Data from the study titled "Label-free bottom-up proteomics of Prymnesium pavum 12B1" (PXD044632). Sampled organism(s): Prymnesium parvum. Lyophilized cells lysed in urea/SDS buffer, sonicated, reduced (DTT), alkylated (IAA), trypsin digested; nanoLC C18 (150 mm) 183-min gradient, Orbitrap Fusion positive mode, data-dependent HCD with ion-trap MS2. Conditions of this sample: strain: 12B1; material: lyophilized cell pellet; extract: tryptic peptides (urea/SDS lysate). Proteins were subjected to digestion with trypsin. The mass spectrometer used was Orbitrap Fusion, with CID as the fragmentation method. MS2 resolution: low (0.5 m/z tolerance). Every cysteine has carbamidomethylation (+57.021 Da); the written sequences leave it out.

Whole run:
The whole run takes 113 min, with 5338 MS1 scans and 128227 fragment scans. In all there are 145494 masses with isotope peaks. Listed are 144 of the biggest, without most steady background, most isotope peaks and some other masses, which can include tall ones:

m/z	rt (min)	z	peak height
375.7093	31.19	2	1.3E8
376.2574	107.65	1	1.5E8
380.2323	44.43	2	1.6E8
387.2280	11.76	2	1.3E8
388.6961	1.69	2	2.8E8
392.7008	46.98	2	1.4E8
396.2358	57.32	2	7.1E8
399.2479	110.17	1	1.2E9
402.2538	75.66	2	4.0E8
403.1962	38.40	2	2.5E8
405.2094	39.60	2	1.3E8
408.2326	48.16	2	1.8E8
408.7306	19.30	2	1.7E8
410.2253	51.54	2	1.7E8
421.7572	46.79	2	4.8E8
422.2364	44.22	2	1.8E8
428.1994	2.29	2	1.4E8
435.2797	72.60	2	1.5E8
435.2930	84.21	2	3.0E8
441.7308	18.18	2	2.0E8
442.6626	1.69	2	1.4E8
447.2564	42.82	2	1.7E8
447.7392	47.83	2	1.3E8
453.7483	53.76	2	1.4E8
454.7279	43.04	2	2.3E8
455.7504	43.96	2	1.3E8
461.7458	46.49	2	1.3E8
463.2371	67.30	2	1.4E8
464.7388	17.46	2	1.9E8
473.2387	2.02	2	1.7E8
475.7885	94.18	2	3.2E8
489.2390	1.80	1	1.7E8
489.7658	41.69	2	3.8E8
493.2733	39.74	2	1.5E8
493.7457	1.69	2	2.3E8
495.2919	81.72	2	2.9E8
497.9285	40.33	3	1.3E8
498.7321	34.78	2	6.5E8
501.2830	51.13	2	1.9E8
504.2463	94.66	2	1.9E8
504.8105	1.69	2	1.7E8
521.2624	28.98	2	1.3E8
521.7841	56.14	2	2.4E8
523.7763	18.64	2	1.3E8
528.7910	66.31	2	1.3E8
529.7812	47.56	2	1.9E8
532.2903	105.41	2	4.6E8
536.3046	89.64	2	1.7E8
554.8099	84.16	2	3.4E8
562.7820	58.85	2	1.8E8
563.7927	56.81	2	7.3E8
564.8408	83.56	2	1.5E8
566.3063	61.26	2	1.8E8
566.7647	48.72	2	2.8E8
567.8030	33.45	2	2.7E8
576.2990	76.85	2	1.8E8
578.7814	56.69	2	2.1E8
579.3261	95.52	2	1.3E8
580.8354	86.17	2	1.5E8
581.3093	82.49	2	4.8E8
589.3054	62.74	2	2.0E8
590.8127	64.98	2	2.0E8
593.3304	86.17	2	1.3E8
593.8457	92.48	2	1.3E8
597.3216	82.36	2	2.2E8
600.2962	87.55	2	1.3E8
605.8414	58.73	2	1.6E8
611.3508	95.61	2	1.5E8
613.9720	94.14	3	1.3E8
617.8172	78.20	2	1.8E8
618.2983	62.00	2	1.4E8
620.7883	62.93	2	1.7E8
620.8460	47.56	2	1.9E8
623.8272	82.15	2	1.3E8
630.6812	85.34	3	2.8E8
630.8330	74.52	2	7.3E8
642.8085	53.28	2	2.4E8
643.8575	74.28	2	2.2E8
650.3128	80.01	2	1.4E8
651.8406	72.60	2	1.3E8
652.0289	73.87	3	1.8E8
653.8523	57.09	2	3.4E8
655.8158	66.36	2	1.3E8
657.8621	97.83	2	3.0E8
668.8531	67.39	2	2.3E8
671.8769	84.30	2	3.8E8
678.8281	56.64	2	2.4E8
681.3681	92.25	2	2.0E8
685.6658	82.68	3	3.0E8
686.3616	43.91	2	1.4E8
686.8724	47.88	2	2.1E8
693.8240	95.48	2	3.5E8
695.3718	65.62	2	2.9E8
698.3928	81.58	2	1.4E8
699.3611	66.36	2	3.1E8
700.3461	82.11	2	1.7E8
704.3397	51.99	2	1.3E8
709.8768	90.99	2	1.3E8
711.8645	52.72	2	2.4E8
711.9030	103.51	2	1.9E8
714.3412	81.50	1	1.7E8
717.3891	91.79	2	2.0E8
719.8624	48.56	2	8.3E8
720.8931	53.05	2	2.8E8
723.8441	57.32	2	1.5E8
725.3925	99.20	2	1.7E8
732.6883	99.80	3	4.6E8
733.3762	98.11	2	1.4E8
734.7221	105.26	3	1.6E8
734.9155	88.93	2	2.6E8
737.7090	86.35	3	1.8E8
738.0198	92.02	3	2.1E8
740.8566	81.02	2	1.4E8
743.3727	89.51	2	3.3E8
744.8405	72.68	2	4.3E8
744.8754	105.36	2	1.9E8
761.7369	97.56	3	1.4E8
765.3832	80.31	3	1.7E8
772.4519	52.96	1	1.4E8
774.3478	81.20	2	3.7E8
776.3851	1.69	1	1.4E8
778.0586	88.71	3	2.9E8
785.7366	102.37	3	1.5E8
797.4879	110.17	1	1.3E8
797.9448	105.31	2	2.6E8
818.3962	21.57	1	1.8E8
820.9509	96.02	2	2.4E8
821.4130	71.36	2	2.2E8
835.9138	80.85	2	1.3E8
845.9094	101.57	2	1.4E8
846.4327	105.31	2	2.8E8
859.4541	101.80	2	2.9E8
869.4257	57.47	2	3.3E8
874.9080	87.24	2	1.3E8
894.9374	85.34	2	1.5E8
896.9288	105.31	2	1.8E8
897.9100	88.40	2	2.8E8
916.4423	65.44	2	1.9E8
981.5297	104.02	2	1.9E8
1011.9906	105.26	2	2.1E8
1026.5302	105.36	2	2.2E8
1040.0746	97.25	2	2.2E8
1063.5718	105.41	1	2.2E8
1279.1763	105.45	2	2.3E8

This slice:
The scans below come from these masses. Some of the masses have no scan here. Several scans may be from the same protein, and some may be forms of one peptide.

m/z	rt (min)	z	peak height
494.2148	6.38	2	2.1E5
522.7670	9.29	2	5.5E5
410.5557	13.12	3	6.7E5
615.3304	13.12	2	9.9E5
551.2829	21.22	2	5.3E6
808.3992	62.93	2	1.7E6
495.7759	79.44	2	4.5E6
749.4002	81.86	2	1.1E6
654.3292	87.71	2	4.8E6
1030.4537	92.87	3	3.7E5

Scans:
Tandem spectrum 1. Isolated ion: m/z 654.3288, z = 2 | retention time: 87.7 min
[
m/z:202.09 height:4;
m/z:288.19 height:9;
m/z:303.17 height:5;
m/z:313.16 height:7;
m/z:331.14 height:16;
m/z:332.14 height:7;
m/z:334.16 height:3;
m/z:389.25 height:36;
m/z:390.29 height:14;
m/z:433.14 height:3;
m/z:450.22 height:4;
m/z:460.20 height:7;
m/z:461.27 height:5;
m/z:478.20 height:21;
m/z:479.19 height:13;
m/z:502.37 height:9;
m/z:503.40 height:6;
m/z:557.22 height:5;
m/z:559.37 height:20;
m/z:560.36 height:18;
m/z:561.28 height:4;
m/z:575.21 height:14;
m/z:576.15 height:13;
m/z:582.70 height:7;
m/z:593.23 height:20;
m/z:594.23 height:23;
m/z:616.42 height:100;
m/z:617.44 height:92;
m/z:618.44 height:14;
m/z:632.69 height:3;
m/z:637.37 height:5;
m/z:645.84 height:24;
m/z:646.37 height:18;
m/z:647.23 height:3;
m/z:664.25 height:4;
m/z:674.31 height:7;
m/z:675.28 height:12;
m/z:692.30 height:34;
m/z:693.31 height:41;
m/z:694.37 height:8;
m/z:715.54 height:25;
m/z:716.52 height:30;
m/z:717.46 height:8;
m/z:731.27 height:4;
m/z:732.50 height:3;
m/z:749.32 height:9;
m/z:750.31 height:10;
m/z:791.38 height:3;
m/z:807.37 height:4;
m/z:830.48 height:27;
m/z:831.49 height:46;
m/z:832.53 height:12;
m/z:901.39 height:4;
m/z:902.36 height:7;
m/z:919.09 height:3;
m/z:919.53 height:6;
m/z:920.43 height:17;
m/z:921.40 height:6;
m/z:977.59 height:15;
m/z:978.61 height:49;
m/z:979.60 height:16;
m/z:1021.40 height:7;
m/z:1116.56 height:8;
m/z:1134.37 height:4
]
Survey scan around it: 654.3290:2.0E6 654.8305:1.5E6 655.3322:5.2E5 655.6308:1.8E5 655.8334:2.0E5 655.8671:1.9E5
Interpretation: SGGEFDVGGLTIR 0.99
Interpreted peaks: 202.09 -> b3; 288.19 -> y2; 303.17 -> a4; 313.16 -> b4-H2O; 331.14 -> b4; 389.25 -> y3; 450.22 -> a5; 460.20 -> b5-H2O; 478.20 -> b5; 502.37 -> y4; 559.37 -> y5; 575.21 -> b6-H2O; 593.23 -> b6; 616.42 -> y6; 674.31 -> b7-H2O; 692.30 -> b7; 715.54 -> y7; 731.27 -> b8-H2O; 749.32 -> b8; 830.48 -> y8; 901.39 -> b10-H2O; 902.36 -> b10-NH3; 919.53 -> b10; 977.59 -> y9; 1116.56 -> b12-NH3

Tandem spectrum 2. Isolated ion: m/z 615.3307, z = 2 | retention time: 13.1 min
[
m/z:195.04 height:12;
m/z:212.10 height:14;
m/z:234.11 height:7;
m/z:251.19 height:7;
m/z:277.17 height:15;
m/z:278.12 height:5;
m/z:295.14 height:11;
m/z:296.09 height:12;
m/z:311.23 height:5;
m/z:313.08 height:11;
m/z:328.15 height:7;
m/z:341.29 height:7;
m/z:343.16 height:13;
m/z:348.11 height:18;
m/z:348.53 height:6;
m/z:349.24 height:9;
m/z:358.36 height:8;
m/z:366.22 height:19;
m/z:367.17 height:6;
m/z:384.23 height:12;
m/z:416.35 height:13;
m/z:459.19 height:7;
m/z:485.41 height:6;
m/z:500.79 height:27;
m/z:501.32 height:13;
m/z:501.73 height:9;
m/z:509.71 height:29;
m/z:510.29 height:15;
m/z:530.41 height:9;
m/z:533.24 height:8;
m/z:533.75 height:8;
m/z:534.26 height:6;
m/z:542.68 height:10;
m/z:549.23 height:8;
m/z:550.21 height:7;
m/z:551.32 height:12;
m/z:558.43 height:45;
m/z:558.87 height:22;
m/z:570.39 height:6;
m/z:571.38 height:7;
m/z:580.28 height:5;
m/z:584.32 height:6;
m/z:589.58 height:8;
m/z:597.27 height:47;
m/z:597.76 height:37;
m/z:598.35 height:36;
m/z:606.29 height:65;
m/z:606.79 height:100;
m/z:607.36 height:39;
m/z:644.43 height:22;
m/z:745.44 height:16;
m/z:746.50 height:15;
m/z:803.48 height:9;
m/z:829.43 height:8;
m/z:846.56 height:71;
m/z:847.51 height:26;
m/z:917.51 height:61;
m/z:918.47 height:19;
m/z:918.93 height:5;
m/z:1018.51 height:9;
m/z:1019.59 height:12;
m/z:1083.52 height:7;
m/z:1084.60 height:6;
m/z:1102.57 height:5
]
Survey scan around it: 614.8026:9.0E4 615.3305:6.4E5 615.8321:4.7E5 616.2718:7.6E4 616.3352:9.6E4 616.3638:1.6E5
Interpretation: NPTATTNNLRK 0.99
Interpreted peaks: 195.04 -> b2-NH3; 212.10 -> b2; 295.14 -> b3-H2O; 296.09 -> b3-NH3; 313.08 -> b3; 366.22 -> b4-H2O; 384.23 -> b4; 416.35 -> y3; 459.19 -> y8(2+); 485.41 -> b5; 500.79 -> y9-H2O(2+); 509.71 -> y9(2+); 530.41 -> y4; 558.43 -> y10(2+); 606.79 -> prec-H2O(2+); 644.43 -> y5; 745.44 -> y6; 829.43 -> y7-NH3; 846.56 -> y7; 847.51 -> y7 isotope; 917.51 -> y8; 918.47 -> y8 isotope; 1018.51 -> y9; 1083.52 -> b10; 1084.60 -> b10 isotope

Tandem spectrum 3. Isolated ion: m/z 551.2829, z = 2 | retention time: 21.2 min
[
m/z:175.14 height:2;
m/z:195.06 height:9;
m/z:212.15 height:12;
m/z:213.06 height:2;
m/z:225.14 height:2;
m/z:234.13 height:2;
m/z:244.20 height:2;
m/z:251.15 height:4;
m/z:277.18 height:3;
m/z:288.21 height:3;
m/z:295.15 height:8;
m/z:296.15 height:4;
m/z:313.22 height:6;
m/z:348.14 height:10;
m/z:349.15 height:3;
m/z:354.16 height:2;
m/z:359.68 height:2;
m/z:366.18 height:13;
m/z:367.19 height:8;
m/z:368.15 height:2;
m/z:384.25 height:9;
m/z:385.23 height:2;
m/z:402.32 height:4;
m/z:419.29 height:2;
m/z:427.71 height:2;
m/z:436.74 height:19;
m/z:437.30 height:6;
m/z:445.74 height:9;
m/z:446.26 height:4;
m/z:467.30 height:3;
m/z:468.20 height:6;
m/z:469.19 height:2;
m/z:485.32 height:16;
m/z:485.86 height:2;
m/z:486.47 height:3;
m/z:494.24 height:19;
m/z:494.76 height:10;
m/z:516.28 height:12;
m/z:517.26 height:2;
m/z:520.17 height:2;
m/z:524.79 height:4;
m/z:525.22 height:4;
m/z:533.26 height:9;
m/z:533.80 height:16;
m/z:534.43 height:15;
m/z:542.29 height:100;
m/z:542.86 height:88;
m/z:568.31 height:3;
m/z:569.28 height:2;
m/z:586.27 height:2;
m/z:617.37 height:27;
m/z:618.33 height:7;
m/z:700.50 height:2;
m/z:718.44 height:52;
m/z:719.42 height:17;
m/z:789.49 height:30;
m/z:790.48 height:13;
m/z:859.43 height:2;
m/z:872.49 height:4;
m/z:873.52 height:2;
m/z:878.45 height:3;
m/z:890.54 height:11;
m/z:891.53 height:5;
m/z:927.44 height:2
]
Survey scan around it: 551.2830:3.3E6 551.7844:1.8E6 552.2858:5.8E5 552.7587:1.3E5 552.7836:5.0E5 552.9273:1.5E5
Relative to scan 2, the neutral mass is about 128.10 Da lighter. Shared peaks include scan 2's b2, b3, b4 and b5. Moved by the same mass: scan 2's y3 to 288.21 (y2 here), y4 to 402.32 (y3 here), y5 to 516.28 (y4 here), y6 to 617.37 (y5 here), y7 to 718.44 (y6 here).
Interpretation: NPTATTNNLR 0.99
Interpreted peaks: 175.14 -> y1; 195.06 -> b2-NH3; 212.15 -> b2; 288.21 -> y2; 295.15 -> b3-H2O; 313.22 -> b3; 366.18 -> b4-H2O; 384.25 -> b4; 402.32 -> y3; 436.74 -> y8-H2O(2+); 445.74 -> y8(2+); 467.30 -> b5-H2O; 468.20 -> b5-NH3; 469.19 -> b5-NH3 isotope; 485.32 -> b5; 494.24 -> y9(2+); 516.28 -> y4; 517.26 -> y4 isotope; 542.29 -> prec-H2O(2+); 568.31 -> b6-H2O; 586.27 -> b6; 617.37 -> y5; 618.33 -> y5 isotope; 718.44 -> y6; 719.42 -> y6 isotope; 789.49 -> y7; 790.48 -> y7 isotope; 872.49 -> y8-H2O; 890.54 -> y8; 891.53 -> y8 isotope; 927.44 -> b9

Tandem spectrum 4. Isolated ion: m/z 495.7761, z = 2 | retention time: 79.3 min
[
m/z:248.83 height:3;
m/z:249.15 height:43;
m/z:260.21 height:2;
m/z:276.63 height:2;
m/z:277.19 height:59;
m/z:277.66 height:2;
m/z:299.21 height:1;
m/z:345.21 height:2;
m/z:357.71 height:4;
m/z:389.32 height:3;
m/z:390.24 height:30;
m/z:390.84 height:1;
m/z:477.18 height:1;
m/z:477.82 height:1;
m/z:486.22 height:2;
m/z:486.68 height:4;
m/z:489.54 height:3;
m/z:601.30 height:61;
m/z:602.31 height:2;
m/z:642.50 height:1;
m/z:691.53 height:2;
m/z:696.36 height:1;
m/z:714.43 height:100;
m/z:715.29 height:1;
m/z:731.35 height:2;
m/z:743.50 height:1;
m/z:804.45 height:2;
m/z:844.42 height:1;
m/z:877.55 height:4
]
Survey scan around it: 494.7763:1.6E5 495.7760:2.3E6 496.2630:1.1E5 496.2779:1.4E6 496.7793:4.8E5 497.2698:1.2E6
Interpretation: LYLPDELK 0.99
Interpreted peaks: 249.15 -> a2; 260.21 -> y2; 277.19 -> b2; 357.71 -> y6(2+); 389.32 -> y3; 390.24 -> b3; 486.22 -> y4-H2O; 601.30 -> y5; 714.43 -> y6; 715.29 -> y6 isotope; 731.35 -> b6; 844.42 -> b7; 877.55 -> y7

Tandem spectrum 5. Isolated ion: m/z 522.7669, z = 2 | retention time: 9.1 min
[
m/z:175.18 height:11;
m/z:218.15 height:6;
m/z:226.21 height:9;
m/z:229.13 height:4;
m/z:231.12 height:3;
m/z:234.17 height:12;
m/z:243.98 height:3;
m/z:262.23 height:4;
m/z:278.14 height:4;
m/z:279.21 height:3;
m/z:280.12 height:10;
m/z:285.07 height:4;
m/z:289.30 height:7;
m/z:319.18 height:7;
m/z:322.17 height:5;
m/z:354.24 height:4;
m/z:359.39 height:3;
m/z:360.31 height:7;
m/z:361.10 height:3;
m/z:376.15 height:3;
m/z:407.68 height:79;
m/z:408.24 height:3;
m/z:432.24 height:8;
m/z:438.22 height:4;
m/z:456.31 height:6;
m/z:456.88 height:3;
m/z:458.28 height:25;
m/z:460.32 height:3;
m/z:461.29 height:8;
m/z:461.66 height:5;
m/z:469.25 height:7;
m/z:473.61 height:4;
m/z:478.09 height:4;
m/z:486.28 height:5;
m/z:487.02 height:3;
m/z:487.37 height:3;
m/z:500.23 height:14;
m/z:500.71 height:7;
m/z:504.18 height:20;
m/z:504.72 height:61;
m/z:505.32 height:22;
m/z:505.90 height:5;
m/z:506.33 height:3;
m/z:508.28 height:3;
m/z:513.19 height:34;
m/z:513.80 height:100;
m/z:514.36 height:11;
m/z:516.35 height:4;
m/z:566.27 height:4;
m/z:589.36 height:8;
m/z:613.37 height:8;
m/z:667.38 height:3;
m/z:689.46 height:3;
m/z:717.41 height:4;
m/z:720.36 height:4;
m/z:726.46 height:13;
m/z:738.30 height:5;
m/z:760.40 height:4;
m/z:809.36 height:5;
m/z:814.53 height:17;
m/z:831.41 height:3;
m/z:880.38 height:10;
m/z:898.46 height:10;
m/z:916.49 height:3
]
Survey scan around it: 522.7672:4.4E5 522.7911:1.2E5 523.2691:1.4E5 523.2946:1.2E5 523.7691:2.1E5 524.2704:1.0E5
Interpretation: ETPQQTAAAK 0.99
Interpreted peaks: 218.15 -> y2; 231.12 -> b2; 289.30 -> y3; 360.31 -> y4; 407.68 -> y8(2+); 438.22 -> b4-H2O; 456.31 -> b4; 458.28 -> y9(2+); 461.29 -> y5; 513.80 -> prec-H2O(2+); 566.27 -> b5-H2O; 589.36 -> y6; 667.38 -> b6-H2O; 717.41 -> y7; 738.30 -> b7-H2O; 809.36 -> b8-H2O; 814.53 -> y8; 880.38 -> b9-H2O; 898.46 -> b9

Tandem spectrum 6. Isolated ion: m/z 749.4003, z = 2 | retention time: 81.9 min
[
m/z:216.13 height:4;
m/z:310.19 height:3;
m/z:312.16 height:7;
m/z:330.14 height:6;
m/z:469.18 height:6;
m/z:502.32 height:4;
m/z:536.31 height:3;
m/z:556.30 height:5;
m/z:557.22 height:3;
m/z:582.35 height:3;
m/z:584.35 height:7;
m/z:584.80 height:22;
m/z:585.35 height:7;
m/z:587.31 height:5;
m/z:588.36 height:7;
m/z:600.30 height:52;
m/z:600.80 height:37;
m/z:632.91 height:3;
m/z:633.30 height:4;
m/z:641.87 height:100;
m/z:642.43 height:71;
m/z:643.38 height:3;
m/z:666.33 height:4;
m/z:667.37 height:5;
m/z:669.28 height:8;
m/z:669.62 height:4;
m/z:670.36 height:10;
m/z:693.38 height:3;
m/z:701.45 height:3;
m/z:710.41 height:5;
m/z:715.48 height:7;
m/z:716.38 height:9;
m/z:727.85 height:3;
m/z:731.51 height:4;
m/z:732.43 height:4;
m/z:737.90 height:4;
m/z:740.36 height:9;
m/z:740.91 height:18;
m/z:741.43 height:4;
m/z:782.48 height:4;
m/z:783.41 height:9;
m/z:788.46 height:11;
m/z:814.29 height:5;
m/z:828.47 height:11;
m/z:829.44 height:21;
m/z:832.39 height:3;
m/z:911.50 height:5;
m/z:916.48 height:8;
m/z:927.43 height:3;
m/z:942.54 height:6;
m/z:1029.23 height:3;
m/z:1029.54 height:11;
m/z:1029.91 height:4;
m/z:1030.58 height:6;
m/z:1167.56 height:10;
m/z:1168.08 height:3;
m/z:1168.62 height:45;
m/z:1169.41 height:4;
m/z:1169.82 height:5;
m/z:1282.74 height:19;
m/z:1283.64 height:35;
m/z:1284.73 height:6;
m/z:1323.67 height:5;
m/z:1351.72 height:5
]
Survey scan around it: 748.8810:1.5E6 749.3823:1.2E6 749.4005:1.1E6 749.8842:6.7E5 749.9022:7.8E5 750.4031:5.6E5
Interpretation: SQPGVLQSAQDLVR 0.99
Interpreted peaks: 216.13 -> b2; 469.18 -> b5; 502.32 -> y4; 582.35 -> b6; 584.80 -> y11-H2O(2+) or y11-NH3(2+); 641.87 -> y12(2+); 693.38 -> b7-NH3; 701.45 -> y6; 710.41 -> b7; 740.36 -> prec-H2O(2+); 788.46 -> y7; 916.48 -> y8; 1029.54 -> y9; 1167.56 -> y11-H2O; 1168.62 -> y11-NH3; 1282.74 -> y12; 1323.67 -> b13

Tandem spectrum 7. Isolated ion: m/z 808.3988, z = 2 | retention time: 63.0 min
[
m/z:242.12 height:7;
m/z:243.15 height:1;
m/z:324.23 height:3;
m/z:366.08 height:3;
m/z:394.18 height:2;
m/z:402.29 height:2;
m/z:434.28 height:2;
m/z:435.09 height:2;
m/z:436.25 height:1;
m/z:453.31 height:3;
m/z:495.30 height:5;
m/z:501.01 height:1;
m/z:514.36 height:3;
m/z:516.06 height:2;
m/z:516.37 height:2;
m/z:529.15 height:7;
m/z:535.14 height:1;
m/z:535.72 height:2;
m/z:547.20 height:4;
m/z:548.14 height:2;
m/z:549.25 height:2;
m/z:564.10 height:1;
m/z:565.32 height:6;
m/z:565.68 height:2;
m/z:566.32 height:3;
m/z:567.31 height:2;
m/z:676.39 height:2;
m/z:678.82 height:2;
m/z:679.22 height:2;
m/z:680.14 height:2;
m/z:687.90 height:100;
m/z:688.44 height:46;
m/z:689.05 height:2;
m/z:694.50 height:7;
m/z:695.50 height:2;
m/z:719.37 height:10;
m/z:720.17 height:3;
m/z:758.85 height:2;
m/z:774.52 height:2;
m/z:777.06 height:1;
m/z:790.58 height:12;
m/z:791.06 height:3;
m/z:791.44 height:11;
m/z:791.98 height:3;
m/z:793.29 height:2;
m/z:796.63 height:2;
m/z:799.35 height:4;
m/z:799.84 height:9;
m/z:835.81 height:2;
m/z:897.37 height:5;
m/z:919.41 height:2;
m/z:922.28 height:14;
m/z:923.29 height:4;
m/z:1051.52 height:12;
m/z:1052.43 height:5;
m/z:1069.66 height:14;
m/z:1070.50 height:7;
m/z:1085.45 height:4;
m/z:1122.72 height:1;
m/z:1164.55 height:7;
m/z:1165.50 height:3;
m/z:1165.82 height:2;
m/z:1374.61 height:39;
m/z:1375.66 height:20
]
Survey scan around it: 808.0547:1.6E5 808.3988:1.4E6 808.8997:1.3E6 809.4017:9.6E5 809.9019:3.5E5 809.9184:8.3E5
Interpretation: LQPLLENPSETSCK 0.90
Interpreted peaks: 242.12 -> b2; 394.18 -> y3; 434.28 -> b4-H2O; 495.30 -> y4; 547.20 -> b5-H2O; 548.14 -> b5-H2O isotope; 565.32 -> b5; 676.39 -> b6-H2O; 687.90 -> y12(2+); 694.50 -> b6; 695.50 -> b6 isotope; 790.58 -> b7-H2O; 799.35 -> prec-H2O(2+); 922.28 -> y8; 923.29 -> y8 isotope; 1051.52 -> y9; 1052.43 -> y9 isotope; 1164.55 -> y10; 1165.50 -> y10 isotope; 1374.61 -> y12; 1375.66 -> y12 isotope

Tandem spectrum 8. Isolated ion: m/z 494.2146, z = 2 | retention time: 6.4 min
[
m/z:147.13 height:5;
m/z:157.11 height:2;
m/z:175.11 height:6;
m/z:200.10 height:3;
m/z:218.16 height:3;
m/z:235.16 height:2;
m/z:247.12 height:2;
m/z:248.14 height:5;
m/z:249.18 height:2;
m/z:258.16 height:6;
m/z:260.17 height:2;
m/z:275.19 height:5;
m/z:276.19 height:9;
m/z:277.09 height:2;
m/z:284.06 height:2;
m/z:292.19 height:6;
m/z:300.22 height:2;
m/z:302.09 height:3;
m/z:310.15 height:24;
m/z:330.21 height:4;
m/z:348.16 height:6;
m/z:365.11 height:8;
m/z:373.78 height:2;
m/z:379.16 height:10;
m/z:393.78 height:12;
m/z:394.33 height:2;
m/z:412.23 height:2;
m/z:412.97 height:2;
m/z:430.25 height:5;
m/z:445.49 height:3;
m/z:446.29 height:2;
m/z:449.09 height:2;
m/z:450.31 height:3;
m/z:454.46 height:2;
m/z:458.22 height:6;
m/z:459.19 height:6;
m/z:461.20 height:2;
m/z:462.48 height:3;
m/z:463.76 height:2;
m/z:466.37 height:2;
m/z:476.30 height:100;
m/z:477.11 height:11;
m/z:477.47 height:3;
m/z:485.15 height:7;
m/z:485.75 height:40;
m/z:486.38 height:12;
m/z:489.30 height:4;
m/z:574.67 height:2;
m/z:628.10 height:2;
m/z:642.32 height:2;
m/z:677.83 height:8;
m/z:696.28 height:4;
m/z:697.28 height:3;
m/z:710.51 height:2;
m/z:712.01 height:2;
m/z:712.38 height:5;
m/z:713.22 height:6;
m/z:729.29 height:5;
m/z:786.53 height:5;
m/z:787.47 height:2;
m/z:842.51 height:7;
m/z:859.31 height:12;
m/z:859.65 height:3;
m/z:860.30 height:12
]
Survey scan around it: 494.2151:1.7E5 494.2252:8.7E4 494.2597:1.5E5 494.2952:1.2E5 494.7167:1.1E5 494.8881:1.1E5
Interpretation: KYMCEEK 0.80
Interpreted peaks: 147.13 -> y1; 258.16 -> y2-H2O; 275.19 -> b2-NH3; 276.19 -> y2; 292.19 -> b2; 696.28 -> y5; 712.38 -> b5; 859.31 -> y6

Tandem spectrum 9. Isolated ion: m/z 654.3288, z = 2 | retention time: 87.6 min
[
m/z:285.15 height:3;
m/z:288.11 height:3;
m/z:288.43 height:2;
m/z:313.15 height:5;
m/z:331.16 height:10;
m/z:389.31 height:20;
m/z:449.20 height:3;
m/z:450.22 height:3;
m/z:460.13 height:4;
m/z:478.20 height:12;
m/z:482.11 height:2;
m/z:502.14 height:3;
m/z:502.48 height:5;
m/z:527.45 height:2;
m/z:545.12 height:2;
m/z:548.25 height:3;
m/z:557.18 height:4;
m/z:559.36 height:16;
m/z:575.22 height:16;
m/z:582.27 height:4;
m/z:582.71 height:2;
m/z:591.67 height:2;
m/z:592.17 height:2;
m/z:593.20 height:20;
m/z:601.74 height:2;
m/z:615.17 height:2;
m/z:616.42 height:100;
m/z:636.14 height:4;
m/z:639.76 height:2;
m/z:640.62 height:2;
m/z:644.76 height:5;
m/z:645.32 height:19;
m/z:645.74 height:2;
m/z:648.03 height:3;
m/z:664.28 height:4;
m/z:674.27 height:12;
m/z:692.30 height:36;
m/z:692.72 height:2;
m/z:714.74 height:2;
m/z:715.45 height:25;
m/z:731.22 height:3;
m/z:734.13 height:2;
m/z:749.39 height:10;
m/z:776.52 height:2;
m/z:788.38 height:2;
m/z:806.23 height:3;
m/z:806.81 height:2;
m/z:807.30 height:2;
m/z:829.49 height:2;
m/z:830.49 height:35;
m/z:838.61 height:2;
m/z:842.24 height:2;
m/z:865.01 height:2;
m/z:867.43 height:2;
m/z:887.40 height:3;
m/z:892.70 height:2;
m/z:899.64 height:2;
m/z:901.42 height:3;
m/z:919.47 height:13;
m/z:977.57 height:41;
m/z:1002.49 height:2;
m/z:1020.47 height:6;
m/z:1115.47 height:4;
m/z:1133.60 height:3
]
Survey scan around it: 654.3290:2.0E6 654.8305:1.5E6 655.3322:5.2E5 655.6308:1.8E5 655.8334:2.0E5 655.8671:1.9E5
Same precursor as scan 1 and at about the same time. Shared peaks include scan 1's y2, y3, y4, y5, y6, y7, y8 and y9.
Interpretation: SGGEFDVGGLTIR 0.99
Interpreted peaks: 288.11 -> y2; 313.15 -> b4-H2O; 331.16 -> b4; 389.31 -> y3; 450.22 -> a5; 460.13 -> b5-H2O; 478.20 -> b5; 502.48 -> y4; 559.36 -> y5; 575.22 -> b6-H2O; 593.20 -> b6; 616.42 -> y6; 645.32 -> prec-H2O(2+); 664.28 -> a7; 674.27 -> b7-H2O; 692.30 -> b7; 715.45 -> y7; 749.39 -> b8; 788.38 -> b9-H2O; 806.23 -> b9; 830.49 -> y8; 901.42 -> b10-H2O; 919.47 -> b10; 977.57 -> y9; 1002.49 -> b11-H2O; 1020.47 -> b11; 1115.47 -> b12-H2O; 1133.60 -> b12

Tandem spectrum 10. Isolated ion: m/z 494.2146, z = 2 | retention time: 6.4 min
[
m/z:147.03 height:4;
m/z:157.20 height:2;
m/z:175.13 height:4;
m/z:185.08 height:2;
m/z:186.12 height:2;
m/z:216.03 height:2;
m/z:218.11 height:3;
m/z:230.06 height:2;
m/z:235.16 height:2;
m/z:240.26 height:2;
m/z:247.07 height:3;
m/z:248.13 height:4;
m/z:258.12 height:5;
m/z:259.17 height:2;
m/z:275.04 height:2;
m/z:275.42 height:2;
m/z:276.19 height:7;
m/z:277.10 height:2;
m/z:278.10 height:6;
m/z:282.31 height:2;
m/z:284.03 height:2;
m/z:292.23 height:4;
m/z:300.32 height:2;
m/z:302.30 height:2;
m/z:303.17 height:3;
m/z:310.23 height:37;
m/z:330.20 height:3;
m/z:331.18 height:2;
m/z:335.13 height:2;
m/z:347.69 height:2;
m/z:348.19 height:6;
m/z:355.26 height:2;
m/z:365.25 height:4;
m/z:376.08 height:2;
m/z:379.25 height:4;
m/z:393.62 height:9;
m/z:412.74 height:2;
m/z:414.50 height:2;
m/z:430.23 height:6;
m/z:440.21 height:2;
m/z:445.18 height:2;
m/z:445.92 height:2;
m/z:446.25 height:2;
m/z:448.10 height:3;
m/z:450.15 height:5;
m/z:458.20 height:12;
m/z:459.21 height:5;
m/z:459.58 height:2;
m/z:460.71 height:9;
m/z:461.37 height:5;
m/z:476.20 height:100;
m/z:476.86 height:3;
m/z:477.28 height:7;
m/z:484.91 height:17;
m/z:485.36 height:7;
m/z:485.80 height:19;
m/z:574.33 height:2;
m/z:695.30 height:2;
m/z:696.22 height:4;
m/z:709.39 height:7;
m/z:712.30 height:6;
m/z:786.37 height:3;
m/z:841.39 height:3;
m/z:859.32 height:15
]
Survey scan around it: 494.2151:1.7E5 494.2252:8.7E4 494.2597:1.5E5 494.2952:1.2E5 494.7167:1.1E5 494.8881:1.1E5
Interpretation: KYMCEEK 0.75
Interpreted peaks: 258.12 -> y2-H2O; 276.19 -> y2; 292.23 -> b2; 430.23 -> y6(2+); 484.91 -> prec-H2O(2+); 695.30 -> b5-NH3; 696.22 -> y5; 712.30 -> b5; 859.32 -> y6

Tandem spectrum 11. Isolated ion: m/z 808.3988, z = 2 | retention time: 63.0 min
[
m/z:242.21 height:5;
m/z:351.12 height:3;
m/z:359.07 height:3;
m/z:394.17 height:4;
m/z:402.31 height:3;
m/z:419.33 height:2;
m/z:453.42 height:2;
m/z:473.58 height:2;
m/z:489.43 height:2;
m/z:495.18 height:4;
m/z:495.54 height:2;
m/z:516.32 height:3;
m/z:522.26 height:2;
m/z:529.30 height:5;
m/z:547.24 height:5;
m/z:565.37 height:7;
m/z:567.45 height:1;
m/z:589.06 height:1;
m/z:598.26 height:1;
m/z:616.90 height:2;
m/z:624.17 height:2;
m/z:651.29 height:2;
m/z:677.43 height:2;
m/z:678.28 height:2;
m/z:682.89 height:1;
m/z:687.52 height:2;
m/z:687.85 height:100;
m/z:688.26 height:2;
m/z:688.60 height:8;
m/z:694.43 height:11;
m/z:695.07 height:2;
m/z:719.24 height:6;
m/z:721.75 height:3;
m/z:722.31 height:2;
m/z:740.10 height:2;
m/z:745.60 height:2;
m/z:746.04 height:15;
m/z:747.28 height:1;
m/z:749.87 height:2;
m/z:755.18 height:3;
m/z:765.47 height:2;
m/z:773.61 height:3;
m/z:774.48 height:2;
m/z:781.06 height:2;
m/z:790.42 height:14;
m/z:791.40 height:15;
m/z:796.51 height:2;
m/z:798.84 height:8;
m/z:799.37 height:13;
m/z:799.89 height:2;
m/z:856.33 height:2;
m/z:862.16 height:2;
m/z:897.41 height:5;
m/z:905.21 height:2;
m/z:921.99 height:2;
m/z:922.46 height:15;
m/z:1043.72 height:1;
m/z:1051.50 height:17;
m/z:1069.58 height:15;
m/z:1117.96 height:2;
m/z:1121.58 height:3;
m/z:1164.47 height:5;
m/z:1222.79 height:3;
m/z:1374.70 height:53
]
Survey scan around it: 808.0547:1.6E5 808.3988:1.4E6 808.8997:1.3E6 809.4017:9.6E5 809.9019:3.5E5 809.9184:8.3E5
Same precursor as scan 7 and at about the same time. The peaks in common include that scan's b6, y3, y4, y8, y9, y10, y12 and y12(2+).
Interpretation: LQPLLENPSETSCK 0.99
Interpreted peaks: 242.21 -> b2; 394.17 -> y3; 495.18 -> y4; 547.24 -> b5-H2O; 565.37 -> b5; 677.43 -> b6-NH3; 687.85 -> y12(2+); 694.43 -> b6; 790.42 -> b7-H2O or y7-H2O; 791.40 -> b7-NH3 or y7-NH3; 799.37 -> prec-H2O(2+); 922.46 -> y8; 1051.50 -> y9; 1121.58 -> b10; 1164.47 -> y10; 1222.79 -> b11; 1374.70 -> y12

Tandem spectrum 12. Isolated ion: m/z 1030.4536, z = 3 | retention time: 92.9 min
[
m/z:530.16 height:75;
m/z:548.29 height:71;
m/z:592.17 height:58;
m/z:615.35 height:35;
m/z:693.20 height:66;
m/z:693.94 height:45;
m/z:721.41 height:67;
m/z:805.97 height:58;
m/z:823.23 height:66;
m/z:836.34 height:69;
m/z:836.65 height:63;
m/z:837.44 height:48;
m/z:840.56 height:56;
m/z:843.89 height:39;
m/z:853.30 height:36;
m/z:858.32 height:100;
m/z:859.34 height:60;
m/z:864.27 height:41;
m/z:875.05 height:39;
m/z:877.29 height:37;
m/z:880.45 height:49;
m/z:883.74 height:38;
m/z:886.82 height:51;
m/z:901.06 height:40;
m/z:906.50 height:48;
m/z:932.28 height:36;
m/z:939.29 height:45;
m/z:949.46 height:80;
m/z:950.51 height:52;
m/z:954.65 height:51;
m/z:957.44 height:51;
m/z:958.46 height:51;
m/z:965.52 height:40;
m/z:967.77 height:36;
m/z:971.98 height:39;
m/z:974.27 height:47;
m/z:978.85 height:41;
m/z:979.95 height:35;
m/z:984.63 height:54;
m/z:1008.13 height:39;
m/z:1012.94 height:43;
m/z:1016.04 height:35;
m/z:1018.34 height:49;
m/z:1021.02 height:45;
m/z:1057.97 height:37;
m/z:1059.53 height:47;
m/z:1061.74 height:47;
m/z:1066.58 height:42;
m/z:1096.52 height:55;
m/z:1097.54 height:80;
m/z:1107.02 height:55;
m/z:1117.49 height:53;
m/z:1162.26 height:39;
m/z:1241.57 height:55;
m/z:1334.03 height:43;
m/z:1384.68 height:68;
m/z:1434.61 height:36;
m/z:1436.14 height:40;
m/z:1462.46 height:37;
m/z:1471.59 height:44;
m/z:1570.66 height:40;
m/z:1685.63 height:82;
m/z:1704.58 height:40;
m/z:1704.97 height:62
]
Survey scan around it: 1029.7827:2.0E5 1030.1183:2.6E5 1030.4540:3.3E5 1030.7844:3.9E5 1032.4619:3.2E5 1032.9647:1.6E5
Interpretation: no peptide assigned

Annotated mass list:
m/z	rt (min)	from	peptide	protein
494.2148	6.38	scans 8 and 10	KYMCEEK (uncertain)	alanine--glyoxylate transaminase (A0AB34JE10), if the peptide is right
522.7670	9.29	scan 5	ETPQQTAAAK	Uncharacterized protein (A0AB34IHM2)
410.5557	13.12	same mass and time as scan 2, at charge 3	NPTATTNNLRK	alanine--glyoxylate transaminase (A0AB34JE10)
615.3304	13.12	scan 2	NPTATTNNLRK	alanine--glyoxylate transaminase (A0AB34JE10)
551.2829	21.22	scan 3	NPTATTNNLR	alanine--glyoxylate transaminase (A0AB34JE10)
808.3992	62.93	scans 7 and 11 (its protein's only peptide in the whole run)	LQPLLENPSETSCK	Pectinesterase inhibitor domain-containing protein (A0AB34KB49) (rests on one peptide)
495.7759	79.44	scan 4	LYLPDELK	3-methyl-2-oxobutanoate dehydrogenase (2-methylpropanoyl-transferring) (A0AB34JGP8)
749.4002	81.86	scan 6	SQPGVLQSAQDLVR	GDP-fucose protein O-fucosyltransferase 2 (A0AB34K4A2)
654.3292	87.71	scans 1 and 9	SGGEFDVGGLTIR	3-methyl-2-oxobutanoate dehydrogenase (2-methylpropanoyl-transferring) (A0AB34JGP8)
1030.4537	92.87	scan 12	unknown	-

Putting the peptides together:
- Scans 1, 4 and 9: 2 peptides of 3-methyl-2-oxobutanoate dehydrogenase (2-methylpropanoyl-transferring) (AB1Y20_023731, A0AB34JGP8). These scans cover residues 129-141 and 331-338 of its 349 residues.
- Scans 2 and 3: 2 peptides of alanine--glyoxylate transaminase (AB1Y20_022854, A0AB34JE10). These scans cover residues 398-408 of its 415 residues. Scans 8 and 10 may belong here too.